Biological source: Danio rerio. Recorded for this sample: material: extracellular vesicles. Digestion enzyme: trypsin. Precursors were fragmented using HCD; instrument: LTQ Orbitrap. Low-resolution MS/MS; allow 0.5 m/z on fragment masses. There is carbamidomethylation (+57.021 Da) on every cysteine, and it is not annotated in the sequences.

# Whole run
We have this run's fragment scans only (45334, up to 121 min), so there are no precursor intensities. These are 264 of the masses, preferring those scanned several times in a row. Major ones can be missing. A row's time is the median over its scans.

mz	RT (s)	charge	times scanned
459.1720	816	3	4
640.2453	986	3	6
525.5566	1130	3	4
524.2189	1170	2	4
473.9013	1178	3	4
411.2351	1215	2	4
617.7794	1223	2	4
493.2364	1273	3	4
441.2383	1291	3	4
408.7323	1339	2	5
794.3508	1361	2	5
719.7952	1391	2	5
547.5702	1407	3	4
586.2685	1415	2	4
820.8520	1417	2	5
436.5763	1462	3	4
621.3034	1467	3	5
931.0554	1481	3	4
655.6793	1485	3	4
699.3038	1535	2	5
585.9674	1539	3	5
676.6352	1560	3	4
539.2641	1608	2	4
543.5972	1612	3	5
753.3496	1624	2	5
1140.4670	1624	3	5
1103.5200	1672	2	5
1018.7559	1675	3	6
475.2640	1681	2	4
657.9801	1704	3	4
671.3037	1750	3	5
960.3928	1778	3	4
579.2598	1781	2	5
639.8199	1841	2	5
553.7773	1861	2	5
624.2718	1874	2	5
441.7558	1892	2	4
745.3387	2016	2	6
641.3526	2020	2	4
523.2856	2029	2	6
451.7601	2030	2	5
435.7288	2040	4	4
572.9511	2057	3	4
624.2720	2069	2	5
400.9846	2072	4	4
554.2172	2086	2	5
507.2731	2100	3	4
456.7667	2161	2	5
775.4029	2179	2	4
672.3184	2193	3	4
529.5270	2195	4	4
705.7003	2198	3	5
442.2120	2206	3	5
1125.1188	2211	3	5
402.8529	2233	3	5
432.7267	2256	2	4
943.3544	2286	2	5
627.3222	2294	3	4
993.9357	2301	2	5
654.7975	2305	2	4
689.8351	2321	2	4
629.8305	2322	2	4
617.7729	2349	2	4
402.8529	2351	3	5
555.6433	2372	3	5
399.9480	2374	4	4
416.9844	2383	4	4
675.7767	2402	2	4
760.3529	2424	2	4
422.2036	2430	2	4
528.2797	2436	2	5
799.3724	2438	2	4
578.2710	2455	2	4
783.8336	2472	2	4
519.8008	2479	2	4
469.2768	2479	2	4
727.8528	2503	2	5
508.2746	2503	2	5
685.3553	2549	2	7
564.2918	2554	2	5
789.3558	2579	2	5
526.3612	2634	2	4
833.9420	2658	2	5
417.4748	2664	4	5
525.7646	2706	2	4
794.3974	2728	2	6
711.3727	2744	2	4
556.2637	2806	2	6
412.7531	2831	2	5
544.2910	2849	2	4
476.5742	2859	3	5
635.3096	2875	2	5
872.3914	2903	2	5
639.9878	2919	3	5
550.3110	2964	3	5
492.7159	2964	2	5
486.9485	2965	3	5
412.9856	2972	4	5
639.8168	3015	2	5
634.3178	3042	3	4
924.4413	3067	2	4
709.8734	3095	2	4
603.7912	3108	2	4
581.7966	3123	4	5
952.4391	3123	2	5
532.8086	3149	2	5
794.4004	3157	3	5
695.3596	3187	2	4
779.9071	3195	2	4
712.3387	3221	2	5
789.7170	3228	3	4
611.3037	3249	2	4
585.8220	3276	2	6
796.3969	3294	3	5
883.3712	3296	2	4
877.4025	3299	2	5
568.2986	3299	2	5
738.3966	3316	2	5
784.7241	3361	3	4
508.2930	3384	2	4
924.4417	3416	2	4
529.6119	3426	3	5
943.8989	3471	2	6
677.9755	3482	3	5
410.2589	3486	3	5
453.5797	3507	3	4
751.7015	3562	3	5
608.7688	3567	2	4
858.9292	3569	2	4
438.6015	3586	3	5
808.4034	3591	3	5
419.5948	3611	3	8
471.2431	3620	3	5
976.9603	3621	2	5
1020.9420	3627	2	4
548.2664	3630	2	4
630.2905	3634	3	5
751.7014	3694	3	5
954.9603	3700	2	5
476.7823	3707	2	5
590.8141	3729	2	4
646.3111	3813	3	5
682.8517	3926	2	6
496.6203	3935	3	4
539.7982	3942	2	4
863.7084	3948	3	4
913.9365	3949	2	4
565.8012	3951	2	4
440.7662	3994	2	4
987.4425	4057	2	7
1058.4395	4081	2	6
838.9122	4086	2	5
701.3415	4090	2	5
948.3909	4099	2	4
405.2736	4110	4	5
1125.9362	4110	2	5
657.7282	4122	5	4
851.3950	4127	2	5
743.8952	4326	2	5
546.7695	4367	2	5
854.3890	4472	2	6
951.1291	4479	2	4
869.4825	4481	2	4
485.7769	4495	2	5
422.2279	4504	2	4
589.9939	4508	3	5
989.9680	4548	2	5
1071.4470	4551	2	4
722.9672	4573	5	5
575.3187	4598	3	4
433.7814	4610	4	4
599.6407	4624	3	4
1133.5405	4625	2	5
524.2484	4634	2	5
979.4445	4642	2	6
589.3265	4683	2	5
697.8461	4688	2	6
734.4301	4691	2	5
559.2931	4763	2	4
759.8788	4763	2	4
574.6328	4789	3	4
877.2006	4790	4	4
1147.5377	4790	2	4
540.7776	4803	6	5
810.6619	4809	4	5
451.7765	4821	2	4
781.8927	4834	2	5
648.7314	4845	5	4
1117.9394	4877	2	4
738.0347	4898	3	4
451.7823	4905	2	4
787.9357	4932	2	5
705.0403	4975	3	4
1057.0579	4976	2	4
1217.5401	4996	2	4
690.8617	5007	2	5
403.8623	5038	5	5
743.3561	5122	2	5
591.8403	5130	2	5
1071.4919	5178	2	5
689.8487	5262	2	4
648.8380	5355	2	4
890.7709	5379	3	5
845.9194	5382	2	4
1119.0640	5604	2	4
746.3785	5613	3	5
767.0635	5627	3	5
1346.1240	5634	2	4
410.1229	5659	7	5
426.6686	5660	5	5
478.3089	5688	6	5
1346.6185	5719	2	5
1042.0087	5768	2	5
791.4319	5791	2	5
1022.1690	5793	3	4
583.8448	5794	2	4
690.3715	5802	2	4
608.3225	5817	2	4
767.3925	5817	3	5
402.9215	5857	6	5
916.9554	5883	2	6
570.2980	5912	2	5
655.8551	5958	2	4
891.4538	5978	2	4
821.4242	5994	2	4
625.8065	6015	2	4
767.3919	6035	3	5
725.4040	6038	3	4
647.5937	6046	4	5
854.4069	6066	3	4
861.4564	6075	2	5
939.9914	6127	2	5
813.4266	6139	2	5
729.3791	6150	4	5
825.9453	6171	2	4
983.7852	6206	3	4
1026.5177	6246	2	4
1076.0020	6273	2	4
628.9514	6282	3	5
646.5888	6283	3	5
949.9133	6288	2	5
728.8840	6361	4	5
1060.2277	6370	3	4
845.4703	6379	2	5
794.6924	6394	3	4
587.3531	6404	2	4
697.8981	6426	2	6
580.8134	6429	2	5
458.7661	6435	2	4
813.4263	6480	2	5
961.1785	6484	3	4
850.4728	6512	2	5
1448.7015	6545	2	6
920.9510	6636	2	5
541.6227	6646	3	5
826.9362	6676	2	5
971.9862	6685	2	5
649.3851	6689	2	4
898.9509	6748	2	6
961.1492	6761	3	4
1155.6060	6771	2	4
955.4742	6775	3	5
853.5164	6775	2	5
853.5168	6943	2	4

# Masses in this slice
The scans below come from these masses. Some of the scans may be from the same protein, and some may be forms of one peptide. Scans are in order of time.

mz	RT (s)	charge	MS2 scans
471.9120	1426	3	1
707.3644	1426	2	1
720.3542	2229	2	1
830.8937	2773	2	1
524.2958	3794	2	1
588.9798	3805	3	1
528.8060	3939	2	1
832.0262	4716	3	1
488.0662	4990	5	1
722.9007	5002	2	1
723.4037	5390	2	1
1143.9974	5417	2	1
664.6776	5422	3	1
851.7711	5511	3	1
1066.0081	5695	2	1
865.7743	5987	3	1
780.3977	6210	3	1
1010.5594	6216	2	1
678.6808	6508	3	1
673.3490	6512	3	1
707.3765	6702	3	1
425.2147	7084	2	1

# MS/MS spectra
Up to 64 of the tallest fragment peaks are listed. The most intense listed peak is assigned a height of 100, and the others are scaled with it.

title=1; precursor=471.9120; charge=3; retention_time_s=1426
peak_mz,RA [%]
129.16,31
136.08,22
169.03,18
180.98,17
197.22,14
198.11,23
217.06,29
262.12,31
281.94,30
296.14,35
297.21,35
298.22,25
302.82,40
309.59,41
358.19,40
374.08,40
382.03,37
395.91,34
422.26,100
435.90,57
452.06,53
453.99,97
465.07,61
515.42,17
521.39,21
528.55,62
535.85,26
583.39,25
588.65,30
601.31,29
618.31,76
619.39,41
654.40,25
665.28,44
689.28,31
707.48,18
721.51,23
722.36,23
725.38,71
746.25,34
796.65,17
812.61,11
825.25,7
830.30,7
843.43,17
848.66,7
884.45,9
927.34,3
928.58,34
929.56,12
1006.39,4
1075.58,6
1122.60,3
What it could be:
1. DEIKPAAAPDTASK (99%)
Assignments: 521.39 [y5], 618.31 [y6], 689.28 [y7], 928.58 [y10], 465.07 [y10++], 528.55 [y11++], 358.19 [b3], 583.39 [b5], 654.40 [b6], 725.38 [b7], 129.16 [y1-H2O], 601.31 [y6-NH3], 217.06 [a2], 619.39 [y6 13C], 929.56 [y10 13C]

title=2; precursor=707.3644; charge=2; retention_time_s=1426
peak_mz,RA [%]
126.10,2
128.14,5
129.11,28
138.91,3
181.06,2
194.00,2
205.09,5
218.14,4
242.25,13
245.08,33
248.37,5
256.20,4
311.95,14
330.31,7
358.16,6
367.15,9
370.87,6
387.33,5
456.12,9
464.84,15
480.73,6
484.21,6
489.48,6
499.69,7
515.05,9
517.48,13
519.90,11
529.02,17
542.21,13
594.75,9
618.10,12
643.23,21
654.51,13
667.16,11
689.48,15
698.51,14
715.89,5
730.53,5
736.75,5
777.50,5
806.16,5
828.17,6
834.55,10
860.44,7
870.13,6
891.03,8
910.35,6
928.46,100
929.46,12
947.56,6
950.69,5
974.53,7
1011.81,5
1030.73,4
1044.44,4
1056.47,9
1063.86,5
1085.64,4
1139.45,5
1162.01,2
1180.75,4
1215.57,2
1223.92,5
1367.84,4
The same neutral mass as scan 1, at another charge and at about the same time. The peaks in common include that scan's b3, b6, y6, y7, y10, y10++ and y11++.
What it could be:
1. DEIKPAAAPDTASK (99%)
Assignments: 618.10 [y6], 689.48 [y7], 928.46 [y10], 464.84 [y10++], 1056.47 [y11], 529.02 [y11++], 245.08 [b2], 358.16 [b3], 654.51 [b6], 1180.75 [b12], 129.11 [y1-H2O], 910.35 [y10-H2O], 519.90 [y11-H2O++], 330.31 [a3], 698.51 [precursor-H2O++], 929.46 [y10 13C]

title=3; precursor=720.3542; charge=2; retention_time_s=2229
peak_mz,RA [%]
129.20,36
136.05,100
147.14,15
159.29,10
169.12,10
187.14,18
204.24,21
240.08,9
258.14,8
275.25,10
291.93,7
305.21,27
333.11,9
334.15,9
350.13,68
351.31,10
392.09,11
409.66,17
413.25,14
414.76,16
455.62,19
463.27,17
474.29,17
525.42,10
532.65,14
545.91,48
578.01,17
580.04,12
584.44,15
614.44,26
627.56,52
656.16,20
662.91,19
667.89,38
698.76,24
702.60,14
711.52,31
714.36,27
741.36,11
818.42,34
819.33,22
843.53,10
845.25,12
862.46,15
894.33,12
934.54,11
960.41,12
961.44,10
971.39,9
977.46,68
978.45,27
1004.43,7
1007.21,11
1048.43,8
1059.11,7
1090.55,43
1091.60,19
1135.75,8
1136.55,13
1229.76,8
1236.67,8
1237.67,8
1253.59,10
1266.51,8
What it could be:
1. DAYIDSDKNLTGK (99%)
Assignments: 147.14 [y1], 204.24 [y2], 305.21 [y3], 862.46 [y8], 977.46 [y9], 1090.55 [y10], 545.91 [y10++], 1253.59 [y11], 627.56 [y11++], 662.91 [y12++], 350.13 [b3], 463.27 [b4], 1236.67 [b11], 129.20 [y1-H2O], 960.41 [y9-NH3], 169.12 [b2-H2O], 1004.43 [b9-H2O], 187.14 [b2 or y2-NH3], 711.52 [precursor-H2O++], 136.05 [imm Y], 351.31 [b3 13C], 978.45 [y9 13C], 1091.60 [y10 13C], 1237.67 [b11 13C]

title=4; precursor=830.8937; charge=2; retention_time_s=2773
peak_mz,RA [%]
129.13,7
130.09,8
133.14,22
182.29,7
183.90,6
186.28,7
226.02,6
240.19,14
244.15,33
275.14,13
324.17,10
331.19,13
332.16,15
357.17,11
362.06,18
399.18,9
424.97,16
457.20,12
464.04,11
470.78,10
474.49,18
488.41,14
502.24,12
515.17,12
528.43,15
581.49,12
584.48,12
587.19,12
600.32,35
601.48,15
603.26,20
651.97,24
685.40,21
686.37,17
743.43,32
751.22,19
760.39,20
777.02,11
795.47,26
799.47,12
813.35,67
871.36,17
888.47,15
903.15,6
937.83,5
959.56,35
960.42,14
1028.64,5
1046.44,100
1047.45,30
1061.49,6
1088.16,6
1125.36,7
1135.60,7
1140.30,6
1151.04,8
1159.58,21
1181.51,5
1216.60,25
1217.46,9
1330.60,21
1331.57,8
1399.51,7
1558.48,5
What it could be:
1. GLCNGLSAQCPASTPK (99%)
Assignments: 244.15 [y2], 600.32 [y6], 760.39 [y7], 888.47 [y8], 959.56 [y9], 1046.44 [y10], 1159.58 [y11], 1216.60 [y12], 1330.60 [y13], 331.19 [b3], 502.24 [b5], 1061.49 [b10], 129.13 [y1-H2O], 130.09 [y1-NH3], 226.02 [y2-H2O], 743.43 [y7-NH3], 871.36 [y8-NH3], 685.40 [b7-NH3], 1399.51 [b14-H2O], 587.19 [a6], 601.48 [y6 13C], 960.42 [y9 13C], 1047.45 [y10 13C], 1217.46 [y12 13C], 1331.57 [y13 13C]

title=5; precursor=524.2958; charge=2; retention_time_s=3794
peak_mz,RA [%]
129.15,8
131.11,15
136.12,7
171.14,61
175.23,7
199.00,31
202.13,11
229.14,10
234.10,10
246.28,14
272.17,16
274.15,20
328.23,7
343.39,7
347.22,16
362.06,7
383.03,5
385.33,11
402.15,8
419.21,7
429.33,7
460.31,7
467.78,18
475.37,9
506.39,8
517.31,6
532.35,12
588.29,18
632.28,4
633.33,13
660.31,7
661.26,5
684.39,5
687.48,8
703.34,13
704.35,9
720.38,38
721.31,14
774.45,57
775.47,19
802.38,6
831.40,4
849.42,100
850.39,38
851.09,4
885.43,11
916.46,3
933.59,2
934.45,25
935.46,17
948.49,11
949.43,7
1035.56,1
What it could be:
1. VVESTFLPR (99%)
Assignments: 175.23 [y1], 272.17 [y2], 385.33 [y3], 532.35 [y4], 633.33 [y5], 720.38 [y6], 849.42 [y7], 948.49 [y8], 199.00 [b2], 328.23 [b3], 703.34 [y6-NH3], 831.40 [y7-H2O], 171.14 [a2], 721.31 [y6 13C], 850.39 [y7 13C], 949.43 [y8 13C]

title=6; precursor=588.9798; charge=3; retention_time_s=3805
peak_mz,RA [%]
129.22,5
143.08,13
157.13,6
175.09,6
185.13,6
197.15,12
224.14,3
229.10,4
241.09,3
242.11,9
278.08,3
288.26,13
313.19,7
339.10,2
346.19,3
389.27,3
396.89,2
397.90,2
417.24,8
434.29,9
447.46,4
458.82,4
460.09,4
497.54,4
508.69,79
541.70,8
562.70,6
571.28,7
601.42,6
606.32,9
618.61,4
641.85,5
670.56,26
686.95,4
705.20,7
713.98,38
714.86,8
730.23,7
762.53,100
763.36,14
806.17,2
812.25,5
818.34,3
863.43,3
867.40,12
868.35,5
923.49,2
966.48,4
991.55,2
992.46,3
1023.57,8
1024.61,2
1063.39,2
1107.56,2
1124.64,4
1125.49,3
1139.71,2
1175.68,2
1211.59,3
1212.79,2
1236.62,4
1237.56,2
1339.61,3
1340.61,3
What it could be:
1. AAVPSGASTGVHEALELR (99%)
Assignments: 175.09 [y1], 288.26 [y2], 417.24 [y3], 601.42 [y5], 867.40 [y7], 434.29 [y7++], 966.48 [y8], 1023.57 [y9], 1124.64 [y10], 562.70 [y10++], 1211.59 [y11], 606.32 [y11++], 641.85 [y12++], 1339.61 [y13], 670.56 [y13++], 713.98 [y14++], 762.53 [y15++], 508.69 [y15+++], 541.70 [y16+++], 143.08 [b2], 242.11 [b3], 339.10 [b4], 157.13 [y1-H2O], 1107.56 [y10-NH3], 224.14 [b3-H2O], 868.35 [y7 13C], 1024.61 [y9 13C], 1125.49 [y10 13C], 1340.61 [y13 13C]

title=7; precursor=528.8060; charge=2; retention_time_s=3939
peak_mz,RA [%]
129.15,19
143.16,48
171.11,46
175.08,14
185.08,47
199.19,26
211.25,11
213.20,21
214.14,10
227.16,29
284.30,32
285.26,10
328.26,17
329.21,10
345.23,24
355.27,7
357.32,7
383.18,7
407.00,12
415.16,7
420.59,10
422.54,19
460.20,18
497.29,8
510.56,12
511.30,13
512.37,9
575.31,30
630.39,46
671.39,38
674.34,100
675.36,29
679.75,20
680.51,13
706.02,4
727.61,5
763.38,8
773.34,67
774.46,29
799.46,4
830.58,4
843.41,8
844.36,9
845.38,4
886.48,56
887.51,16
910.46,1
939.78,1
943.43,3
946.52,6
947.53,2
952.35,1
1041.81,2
What it could be:
1. AVLVVDDGIR (99%)
Assignments: 175.08 [y1], 345.23 [y3], 460.20 [y4], 575.31 [y5], 674.34 [y6], 773.34 [y7], 886.48 [y8], 171.11 [b2], 284.30 [b3], 383.18 [b4], 328.26 [y3-NH3], 143.16 [a2], 355.27 [a4], 675.36 [y6 13C], 774.46 [y7 13C], 887.51 [y8 13C]

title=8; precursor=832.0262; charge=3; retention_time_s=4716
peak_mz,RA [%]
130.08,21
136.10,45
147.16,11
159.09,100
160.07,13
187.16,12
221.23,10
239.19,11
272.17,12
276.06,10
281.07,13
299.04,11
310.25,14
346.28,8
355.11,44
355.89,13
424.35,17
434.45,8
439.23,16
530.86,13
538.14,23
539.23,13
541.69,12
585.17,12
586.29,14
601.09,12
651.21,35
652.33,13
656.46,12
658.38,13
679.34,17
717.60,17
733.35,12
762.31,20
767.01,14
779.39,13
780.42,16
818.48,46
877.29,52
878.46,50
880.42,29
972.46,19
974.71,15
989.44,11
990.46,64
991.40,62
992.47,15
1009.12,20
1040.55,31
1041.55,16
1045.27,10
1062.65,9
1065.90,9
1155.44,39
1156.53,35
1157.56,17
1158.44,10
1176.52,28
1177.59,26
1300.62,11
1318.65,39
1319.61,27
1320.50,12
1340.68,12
What it could be:
1. THGDTSYDLWYDCTQINGGYK (99%)
Assignments: 147.16 [y1], 310.25 [y2], 424.35 [y4], 538.14 [y5], 651.21 [y6], 779.39 [y7], 880.42 [y8], 1040.55 [y9], 1155.44 [y10], 1318.65 [y11], 239.19 [b2], 762.31 [b7], 877.29 [b8], 439.23 [b8++], 990.46 [b9], 1176.52 [b10], 130.08 [y1-NH3], 972.46 [b9-H2O], 136.10 [imm Y], 159.09 [imm W], 652.33 [y6 13C], 1041.55 [y9 13C], 1156.53 [y10 13C], 1177.59 [b10 13C], 1319.61 [y11 13C]

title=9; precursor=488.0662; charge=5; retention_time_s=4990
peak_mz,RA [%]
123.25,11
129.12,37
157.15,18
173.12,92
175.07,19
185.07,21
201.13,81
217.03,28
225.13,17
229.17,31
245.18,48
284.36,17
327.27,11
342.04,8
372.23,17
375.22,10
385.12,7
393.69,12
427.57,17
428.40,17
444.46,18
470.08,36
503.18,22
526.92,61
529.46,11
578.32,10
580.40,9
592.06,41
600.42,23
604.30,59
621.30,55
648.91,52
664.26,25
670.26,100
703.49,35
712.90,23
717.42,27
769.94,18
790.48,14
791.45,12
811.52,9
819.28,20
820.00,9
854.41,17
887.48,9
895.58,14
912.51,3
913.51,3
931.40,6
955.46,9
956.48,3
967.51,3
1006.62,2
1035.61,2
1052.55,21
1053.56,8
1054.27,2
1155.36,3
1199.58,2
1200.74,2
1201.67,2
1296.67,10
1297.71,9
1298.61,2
What it could be:
1. VETVFSHVLKPFPTHITQAER (99%)
Assignments: 175.07 [y1], 375.22 [y3], 503.18 [y4], 604.30 [y5], 717.42 [y6], 854.41 [y7], 955.46 [y8], 1052.55 [y9], 526.92 [y9++], 1199.58 [y10], 600.42 [y10++], 1296.67 [y11], 648.91 [y11++], 712.90 [y12++], 819.28 [y14++], 887.48 [y15++], 592.06 [y15+++], 931.40 [y16++], 621.30 [y16+++], 670.26 [y17+++], 1054.27 [y18++], 703.49 [y18+++], 229.17 [b2], 967.51 [b17++], 157.15 [y1-H2O], 1035.61 [y9-NH3], 201.13 [a2], 956.48 [y8 13C], 1053.56 [y9 13C], 1200.74 [y10 13C], 1297.71 [y11 13C]

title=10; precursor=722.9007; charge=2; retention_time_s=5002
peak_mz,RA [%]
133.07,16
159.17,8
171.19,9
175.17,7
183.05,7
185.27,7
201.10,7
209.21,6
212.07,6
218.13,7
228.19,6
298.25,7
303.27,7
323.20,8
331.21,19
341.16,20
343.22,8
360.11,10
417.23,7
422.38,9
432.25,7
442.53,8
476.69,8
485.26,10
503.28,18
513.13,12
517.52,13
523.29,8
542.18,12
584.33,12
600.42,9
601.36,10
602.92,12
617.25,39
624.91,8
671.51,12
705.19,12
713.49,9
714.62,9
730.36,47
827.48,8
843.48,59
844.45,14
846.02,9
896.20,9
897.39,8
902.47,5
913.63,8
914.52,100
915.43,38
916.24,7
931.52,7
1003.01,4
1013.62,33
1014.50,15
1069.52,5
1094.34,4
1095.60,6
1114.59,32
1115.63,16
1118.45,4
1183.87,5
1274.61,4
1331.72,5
What it could be:
1. LGCTVALLNTNIR (99%)
Assignments: 175.17 [y1], 503.28 [y4], 617.25 [y5], 730.36 [y6], 843.48 [y7], 422.38 [y7++], 914.52 [y8], 1013.62 [y9], 1114.59 [y10], 1274.61 [y11], 1331.72 [y12], 171.19 [b2], 331.21 [b3], 432.25 [b4], 485.26 [y4-H2O], 513.13 [b5-H2O], 584.33 [b6-H2O], 303.27 [a3], 844.45 [y7 13C], 915.43 [y8 13C], 1014.50 [y9 13C], 1115.63 [y10 13C]

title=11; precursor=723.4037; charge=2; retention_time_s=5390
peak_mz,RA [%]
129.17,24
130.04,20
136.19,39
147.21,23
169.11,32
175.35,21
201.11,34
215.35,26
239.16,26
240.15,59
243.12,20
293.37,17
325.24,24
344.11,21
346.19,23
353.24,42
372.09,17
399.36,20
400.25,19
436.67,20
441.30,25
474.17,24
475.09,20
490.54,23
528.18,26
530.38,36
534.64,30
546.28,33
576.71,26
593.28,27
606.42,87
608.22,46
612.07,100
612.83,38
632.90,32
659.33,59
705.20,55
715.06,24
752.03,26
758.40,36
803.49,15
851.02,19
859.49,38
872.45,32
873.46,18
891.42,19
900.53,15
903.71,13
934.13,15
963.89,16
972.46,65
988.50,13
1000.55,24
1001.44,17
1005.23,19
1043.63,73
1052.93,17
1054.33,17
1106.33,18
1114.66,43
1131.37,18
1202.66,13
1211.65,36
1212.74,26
What it could be:
1. AYPAAITVLEAAQK (99%)
Assignments: 147.21 [y1], 346.19 [y3], 546.28 [y5], 659.33 [y6], 758.40 [y7], 859.49 [y8], 972.46 [y9], 1043.63 [y10], 1114.66 [y11], 1211.65 [y12], 606.42 [y12++], 474.17 [b5], 900.53 [b9], 528.18 [y5-H2O], 136.19 [imm Y], 1212.74 [y12 13C]

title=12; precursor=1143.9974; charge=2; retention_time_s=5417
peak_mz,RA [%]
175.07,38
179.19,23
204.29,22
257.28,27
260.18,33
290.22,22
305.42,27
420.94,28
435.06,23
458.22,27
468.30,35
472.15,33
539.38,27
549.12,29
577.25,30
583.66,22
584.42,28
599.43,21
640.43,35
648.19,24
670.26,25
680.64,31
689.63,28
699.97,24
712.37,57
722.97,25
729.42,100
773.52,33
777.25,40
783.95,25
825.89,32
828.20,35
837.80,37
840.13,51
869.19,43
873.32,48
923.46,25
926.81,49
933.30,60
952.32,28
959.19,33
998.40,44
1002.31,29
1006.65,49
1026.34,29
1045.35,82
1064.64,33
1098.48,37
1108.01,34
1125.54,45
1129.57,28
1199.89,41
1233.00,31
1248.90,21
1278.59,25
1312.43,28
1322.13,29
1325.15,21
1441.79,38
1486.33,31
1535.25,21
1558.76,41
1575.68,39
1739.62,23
What it could be:
1. VCECYGATEGNIGFFNYTGK (85%)
Assignments: 204.29 [y2], 305.42 [y3], 468.30 [y4], 729.42 [y6], 933.30 [y8], 1575.68 [y15], 260.18 [b2], 549.12 [b4], 712.37 [b5], 840.13 [b7], 1558.76 [b14], 923.46 [b8-H2O]

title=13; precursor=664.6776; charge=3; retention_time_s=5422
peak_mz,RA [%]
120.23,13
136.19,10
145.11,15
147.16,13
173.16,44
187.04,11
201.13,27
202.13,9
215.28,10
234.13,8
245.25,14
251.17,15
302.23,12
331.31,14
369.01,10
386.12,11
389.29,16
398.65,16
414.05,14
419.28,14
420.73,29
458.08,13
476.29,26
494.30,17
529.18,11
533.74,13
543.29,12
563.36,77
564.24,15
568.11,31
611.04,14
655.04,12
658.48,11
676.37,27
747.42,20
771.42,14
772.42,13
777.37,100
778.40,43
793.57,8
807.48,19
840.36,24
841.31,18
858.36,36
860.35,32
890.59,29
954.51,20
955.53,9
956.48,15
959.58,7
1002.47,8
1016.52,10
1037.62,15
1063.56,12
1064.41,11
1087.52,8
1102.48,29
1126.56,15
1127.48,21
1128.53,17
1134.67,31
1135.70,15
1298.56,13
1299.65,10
What it could be:
1. IHYENNSPFLTISSITR (99%)
Assignments: 389.29 [y3], 476.29 [y4], 563.36 [y5], 676.37 [y6], 777.37 [y7], 890.59 [y8], 1037.62 [y9], 1134.67 [y10], 568.11 [y10++], 251.17 [b2], 543.29 [b4], 771.42 [b6], 858.36 [b7], 1102.48 [b9], 234.13 [b2-NH3], 840.36 [b7-H2O], 793.57 [b14-H2O++], 386.12 [b6++ or a3], 120.23 [imm F], 136.19 [imm Y], 564.24 [y5 13C], 778.40 [y7 13C], 1135.70 [y10 13C]

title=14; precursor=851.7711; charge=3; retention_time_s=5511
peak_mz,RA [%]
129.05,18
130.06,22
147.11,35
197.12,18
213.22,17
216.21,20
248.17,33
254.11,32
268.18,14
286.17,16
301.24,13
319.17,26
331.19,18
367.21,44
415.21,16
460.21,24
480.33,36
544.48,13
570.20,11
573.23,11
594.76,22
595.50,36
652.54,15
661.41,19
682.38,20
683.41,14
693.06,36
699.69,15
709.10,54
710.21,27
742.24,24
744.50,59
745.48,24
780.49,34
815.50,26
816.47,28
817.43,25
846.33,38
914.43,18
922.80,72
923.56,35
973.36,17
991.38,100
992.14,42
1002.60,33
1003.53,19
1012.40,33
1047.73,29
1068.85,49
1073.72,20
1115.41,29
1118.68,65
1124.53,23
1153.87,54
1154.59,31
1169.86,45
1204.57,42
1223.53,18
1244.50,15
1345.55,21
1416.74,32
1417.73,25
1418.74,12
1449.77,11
What it could be:
1. SQDELHYTYLDTFGRPVLVATK (99%)
Assignments: 147.11 [y1], 248.17 [y2], 319.17 [y3], 544.48 [y10++], 594.76 [y11++], 652.54 [y12++], 1416.74 [y13], 709.10 [y13++], 922.80 [y16++], 991.38 [y17++], 661.41 [y17+++], 1047.73 [y18++], 1169.86 [y20++], 780.49 [y20+++], 216.21 [b2], 331.19 [b3], 460.21 [b4], 573.23 [b5], 1012.40 [b17++], 1068.85 [b18++], 1153.87 [b20++], 1204.57 [b21++], 129.05 [y1-H2O], 130.06 [y1-NH3], 301.24 [y3-H2O], 682.38 [a6], 1417.73 [y13 13C]

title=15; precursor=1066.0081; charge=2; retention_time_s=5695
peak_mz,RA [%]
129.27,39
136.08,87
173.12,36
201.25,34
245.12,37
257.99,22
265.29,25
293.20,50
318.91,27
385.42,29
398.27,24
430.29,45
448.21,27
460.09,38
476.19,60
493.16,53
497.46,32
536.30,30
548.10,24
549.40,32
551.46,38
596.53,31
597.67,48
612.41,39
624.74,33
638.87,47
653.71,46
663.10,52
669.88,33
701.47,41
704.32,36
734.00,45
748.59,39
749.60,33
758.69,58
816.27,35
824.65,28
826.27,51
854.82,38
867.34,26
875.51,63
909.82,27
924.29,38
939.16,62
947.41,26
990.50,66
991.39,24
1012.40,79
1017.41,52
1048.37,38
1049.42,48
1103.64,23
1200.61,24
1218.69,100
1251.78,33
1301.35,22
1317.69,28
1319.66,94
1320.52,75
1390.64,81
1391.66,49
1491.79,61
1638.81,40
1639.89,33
What it could be:
1. SIYEFTATDIDGNEVSLEK (99%)
Assignments: 476.19 [y4], 704.32 [y6], 875.51 [y8], 990.50 [y9], 1103.64 [y10], 1218.69 [y11], 1319.66 [y12], 1390.64 [y13], 1491.79 [y14], 1638.81 [y15], 201.25 [b2], 493.16 [b4], 257.99 [y2-H2O], 1200.61 [y11-H2O], 173.12 [a2], 136.08 [imm Y], 991.39 [y9 13C], 1320.52 [y12 13C], 1391.66 [y13 13C], 1639.89 [y15 13C]

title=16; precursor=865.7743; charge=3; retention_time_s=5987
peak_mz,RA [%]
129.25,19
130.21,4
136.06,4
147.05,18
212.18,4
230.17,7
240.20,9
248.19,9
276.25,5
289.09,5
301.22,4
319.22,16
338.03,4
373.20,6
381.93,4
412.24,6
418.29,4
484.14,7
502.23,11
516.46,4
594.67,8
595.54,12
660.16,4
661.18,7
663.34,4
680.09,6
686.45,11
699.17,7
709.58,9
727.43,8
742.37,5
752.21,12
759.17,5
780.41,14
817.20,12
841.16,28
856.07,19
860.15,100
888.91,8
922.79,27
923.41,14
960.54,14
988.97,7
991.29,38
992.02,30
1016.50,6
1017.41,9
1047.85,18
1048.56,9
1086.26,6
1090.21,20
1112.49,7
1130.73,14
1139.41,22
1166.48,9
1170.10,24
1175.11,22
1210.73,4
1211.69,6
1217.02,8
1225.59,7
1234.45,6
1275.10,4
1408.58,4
Compared with scan 14, the neutral mass is about 42.01 Da heavier. The peaks in common include that scan's y3, y11++, y16++, y17++, y17+++, y18++, y20++ and y20+++. Moved by the same mass: scan 14's b3 to 373.20, b4 to 502.23.
What it could be:
1. [Acetyl]-SQDELHYTYLDTFGRPVLVATK (85%)
Assignments: 147.05 [y1], 248.19 [y2], 319.22 [y3], 418.29 [y4], 727.43 [y7], 594.67 [y11++], 841.16 [y15++], 922.79 [y16++], 991.29 [y17++], 661.18 [y17+++], 1047.85 [y18++], 1170.10 [y20++], 780.41 [y20+++], 373.20 [b3], 502.23 [b4], 752.21 [b6], 1016.50 [b8], 1139.41 [b19++], 301.22 [y3-H2O], 923.41 [y9-NH3], 240.20 [b2-H2O], 484.14 [b4-H2O], 860.15 [precursor-H2O+++], 136.06 [imm Y]

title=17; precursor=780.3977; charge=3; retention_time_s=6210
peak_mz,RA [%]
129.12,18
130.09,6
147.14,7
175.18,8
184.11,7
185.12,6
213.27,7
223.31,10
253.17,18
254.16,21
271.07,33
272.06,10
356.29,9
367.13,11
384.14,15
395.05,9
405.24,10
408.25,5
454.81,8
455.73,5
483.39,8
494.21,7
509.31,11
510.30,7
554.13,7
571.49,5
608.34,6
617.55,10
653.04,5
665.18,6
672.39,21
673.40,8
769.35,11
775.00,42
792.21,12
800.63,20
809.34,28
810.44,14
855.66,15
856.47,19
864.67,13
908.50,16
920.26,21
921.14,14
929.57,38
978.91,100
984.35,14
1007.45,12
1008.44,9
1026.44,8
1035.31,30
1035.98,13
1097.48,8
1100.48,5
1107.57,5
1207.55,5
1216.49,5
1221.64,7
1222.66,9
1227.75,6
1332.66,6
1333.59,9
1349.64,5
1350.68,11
What it could be:
1. [Acetyl]-NNLVEQHIQDVVVHYTFNK (55%)
Assignments: 147.14 [y1], 408.25 [y3], 509.31 [y4], 672.39 [y5], 809.34 [y6], 405.24 [y6++], 908.50 [y7], 454.81 [y7++], 1007.45 [y8], 554.13 [y9++], 1221.64 [y10], 1349.64 [y11], 800.63 [y13++], 864.67 [y14++], 978.91 [y16++], 1035.31 [y17++], 271.07 [b2], 384.14 [b3], 483.39 [b4], 617.55 [b10++], 1332.66 [b11], 1097.48 [b18++], 253.17 [b2-H2O], 254.16 [b2-NH3], 367.13 [b3-NH3], 1100.48 [b9-H2O], 1216.49 [b10-NH3], 608.34 [b10-H2O++], 356.29 [a3], 129.12 [a1 or y1-H2O], 792.21 [y6-NH3 or y13-NH3++], 673.40 [y5 13C], 810.44 [y6 13C], 1008.44 [y8 13C]

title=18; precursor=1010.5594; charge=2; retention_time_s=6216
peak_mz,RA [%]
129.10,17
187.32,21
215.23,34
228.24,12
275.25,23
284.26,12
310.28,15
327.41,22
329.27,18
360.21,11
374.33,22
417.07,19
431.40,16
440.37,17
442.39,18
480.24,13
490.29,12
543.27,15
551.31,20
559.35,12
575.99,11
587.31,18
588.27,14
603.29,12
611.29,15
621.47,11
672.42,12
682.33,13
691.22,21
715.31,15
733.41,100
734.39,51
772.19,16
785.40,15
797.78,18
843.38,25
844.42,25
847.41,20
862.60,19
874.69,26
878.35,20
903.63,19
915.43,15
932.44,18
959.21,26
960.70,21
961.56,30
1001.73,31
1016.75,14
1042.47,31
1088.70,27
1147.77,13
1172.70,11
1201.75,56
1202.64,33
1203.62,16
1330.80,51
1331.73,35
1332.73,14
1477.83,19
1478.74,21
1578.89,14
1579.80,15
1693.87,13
What it could be:
1. LTLNTFELQVQPFDVKK (99%)
Assignments: 275.25 [y2], 374.33 [y3], 733.41 [y6], 960.70 [y8], 1088.70 [y9], 1201.75 [y10], 1330.80 [y11], 1477.83 [y12], 1578.89 [y13], 903.63 [y15++], 215.23 [b2], 442.39 [b4], 543.27 [b5], 932.44 [b8], 129.10 [y1-H2O], 310.28 [b3-H2O], 672.42 [b6-H2O], 187.32 [a2], 1001.73 [precursor-H2O++], 734.39 [y6 13C], 1202.64 [y10 13C], 1331.73 [y11 13C], 1478.74 [y12 13C], 1579.80 [y13 13C]

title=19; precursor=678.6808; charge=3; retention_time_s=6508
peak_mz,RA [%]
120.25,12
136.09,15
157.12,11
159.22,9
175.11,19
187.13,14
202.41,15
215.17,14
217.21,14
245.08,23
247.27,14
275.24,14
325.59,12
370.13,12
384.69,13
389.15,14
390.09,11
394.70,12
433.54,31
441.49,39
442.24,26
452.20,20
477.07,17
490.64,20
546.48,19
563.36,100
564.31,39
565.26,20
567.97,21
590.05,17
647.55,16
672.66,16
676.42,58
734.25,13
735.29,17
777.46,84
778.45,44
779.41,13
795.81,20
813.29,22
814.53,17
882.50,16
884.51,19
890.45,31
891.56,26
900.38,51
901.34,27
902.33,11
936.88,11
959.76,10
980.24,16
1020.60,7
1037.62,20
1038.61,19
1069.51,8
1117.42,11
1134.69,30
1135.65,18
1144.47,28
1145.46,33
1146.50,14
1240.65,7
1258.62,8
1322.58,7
Relative to scan 13, the neutral mass is about 42.01 Da heavier. Recurring here: that scan's y5, y6, y7, y8, y9, y10 and y10++. Moved by the same mass: scan 13's b6 to 813.29, b7 to 900.38, b9 to 1144.47.
What it could be:
1. [Acetyl]-IHYENNSPFLTISSITR (65%)
Assignments: 175.11 [y1], 563.36 [y5], 676.42 [y6], 777.46 [y7], 890.45 [y8], 1037.62 [y9], 1134.69 [y10], 567.97 [y10++], 813.29 [b6], 900.38 [b7], 1144.47 [b9], 157.12 [y1-H2O], 1020.60 [y9-NH3], 275.24 [b2-H2O], 1240.65 [b10-NH3], 389.15 [y3 or y7++], 672.66 [precursor-H2O+++], 136.09 [imm Y], 564.31 [y5 13C], 778.45 [y7 13C], 901.34 [b7 13C], 1135.65 [y10 13C]

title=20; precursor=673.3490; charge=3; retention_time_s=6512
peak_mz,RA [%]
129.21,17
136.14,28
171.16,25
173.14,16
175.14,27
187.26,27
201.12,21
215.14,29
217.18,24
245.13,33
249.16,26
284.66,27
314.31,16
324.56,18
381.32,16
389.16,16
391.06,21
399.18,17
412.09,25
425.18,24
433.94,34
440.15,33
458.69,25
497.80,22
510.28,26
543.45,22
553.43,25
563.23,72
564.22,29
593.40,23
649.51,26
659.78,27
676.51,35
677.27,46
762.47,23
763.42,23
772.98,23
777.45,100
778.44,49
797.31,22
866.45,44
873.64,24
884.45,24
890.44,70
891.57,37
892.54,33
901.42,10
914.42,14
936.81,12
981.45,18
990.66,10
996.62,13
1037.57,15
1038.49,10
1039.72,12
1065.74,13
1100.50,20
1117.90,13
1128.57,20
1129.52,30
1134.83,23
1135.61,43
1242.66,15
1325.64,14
Compared with scan 13, the neutral mass is about 26.01 Da heavier. Shared peaks include scan 13's y3, y5, y6, y7, y8 and y9. Moved by the same mass: scan 13's b6 to 797.31, b7 to 884.45, b9 to 1128.57.
What it could be:
1. [Delta:H(2)C(2)]-IHYENNSPFLTISSITR (80%)
Assignments: 175.14 [y1], 389.16 [y3], 563.23 [y5], 676.51 [y6], 777.45 [y7], 890.44 [y8], 1037.57 [y9], 440.15 [b3], 797.31 [b6], 399.18 [b6++], 884.45 [b7], 981.45 [b8], 1128.57 [b9], 866.45 [b7-H2O], 249.16 [a2], 412.09 [a3], 136.14 [imm Y], 564.22 [y5 13C], 778.44 [y7 13C], 891.57 [y8 13C], 1038.49 [y9 13C]

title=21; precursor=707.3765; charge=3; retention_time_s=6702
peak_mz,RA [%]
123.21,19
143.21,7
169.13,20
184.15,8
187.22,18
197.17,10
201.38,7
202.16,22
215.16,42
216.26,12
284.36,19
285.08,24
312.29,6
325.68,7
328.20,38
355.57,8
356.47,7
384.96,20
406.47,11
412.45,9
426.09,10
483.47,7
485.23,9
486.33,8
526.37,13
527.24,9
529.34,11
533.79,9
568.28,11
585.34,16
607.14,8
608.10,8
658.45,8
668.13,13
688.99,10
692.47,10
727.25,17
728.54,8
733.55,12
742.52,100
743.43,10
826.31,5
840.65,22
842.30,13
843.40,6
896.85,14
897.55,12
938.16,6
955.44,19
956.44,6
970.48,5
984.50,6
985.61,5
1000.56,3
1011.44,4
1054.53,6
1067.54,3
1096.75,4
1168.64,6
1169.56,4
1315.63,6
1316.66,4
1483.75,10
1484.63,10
What it could be:
1. DVILPVPAFNVIN[Deamidated]GGSHAGNK (85%)
2. DVILPVPAFNVINGGSHAGN[Deamidated]K (10%)
Assignments, assuming the first: 526.37 [y5], 727.25 [y8], 842.30 [y9], 955.44 [y10], 1054.53 [y11], 1168.64 [y12], 1315.63 [y13], 658.45 [y13++], 1483.75 [y15], 742.52 [y15++], 840.65 [y17++], 896.85 [y18++], 215.16 [b2], 328.20 [b3], 533.79 [b10++], 733.55 [y15-H2O++], 197.17 [b2-H2O], 187.22 [a2], 843.40 [y9 13C], 956.44 [y10 13C], 1169.56 [y12 13C], 1316.66 [y13 13C], 1484.63 [y15 13C]

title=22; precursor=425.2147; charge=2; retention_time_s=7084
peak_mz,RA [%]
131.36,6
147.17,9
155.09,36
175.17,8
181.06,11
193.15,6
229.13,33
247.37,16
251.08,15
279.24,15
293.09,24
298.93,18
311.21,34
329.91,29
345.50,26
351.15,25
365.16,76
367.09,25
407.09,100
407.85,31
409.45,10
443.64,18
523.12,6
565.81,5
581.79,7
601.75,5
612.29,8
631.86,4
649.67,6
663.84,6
What it could be: not identified

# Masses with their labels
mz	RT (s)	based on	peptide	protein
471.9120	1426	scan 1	DEIKPAAAPDTASK	p3h1
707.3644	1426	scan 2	DEIKPAAAPDTASK	p3h1
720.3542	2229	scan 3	DAYIDSDKNLTGK	rpn1
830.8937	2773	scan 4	GLCNGLSAQCPASTPK	adam10a
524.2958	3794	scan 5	VVESTFLPR	ca6
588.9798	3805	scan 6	AAVPSGASTGVHEALELR	eno3
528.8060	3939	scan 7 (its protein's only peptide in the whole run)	AVLVVDDGIR	tmem106c (rests on one peptide)
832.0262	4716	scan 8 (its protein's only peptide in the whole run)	THGDTSYDLWYDCTQINGGYK	pmp22a (rests on one peptide)
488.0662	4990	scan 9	VETVFSHVLKPFPTHITQAER	rpn1
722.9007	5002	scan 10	LGCTVALLNTNIR	slc27a2a
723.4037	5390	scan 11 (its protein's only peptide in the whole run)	AYPAAITVLEAAQK	ubr5 (rests on one peptide)
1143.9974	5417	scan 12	VCECYGATEGNIGFFNYTGK	slc27a2a
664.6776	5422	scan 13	IHYENNSPFLTISSITR	rpn1
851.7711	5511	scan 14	SQDELHYTYLDTFGRPVLVATK	rpn1
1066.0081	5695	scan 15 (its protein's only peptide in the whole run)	SIYEFTATDIDGNEVSLEK	gpx4a (rests on one peptide)
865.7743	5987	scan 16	[Acetyl]-SQDELHYTYLDTFGRPVLVATK	rpn1
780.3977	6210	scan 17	[Acetyl]-NNLVEQHIQDVVVHYTFNK (uncertain)	rpn1, if the peptide is right
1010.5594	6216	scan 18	LTLNTFELQVQPFDVKK	lamp2
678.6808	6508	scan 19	[Acetyl]-IHYENNSPFLTISSITR (uncertain)	rpn1, if the peptide is right
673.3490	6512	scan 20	[Delta:H(2)C(2)]-IHYENNSPFLTISSITR (uncertain)	rpn1, if the peptide is right
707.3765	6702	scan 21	DVILPVPAFNVIN[Deamidated]GGSHAGNK (site uncertain)	eno3
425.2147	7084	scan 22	unknown	-

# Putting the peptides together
- Scans 3, 9, 13, 14 and 16: 4 peptides of Dolichyl-diphosphooligosaccharide--protein glycosyltransferase subunit 1 (rpn1, Q8AYB9). These scans cover residues 122-142, 207-223, 383-404 and 571-583 of its 598 residues. Scans 17, 19 and 20 may belong here too.
- Scans 6 and 21: 2 peptides of Beta-enolase isoform X1 (eno3, A0AC58IJ50). These scans cover residues 33-50 and 142-162 of its 433 residues.
- Scans 10 and 12: 2 peptides of long-chain-fatty-acid--CoA ligase (slc27a2a, Q4KMC7). These scans cover residues 121-133 and 352-371 of its 614 residues.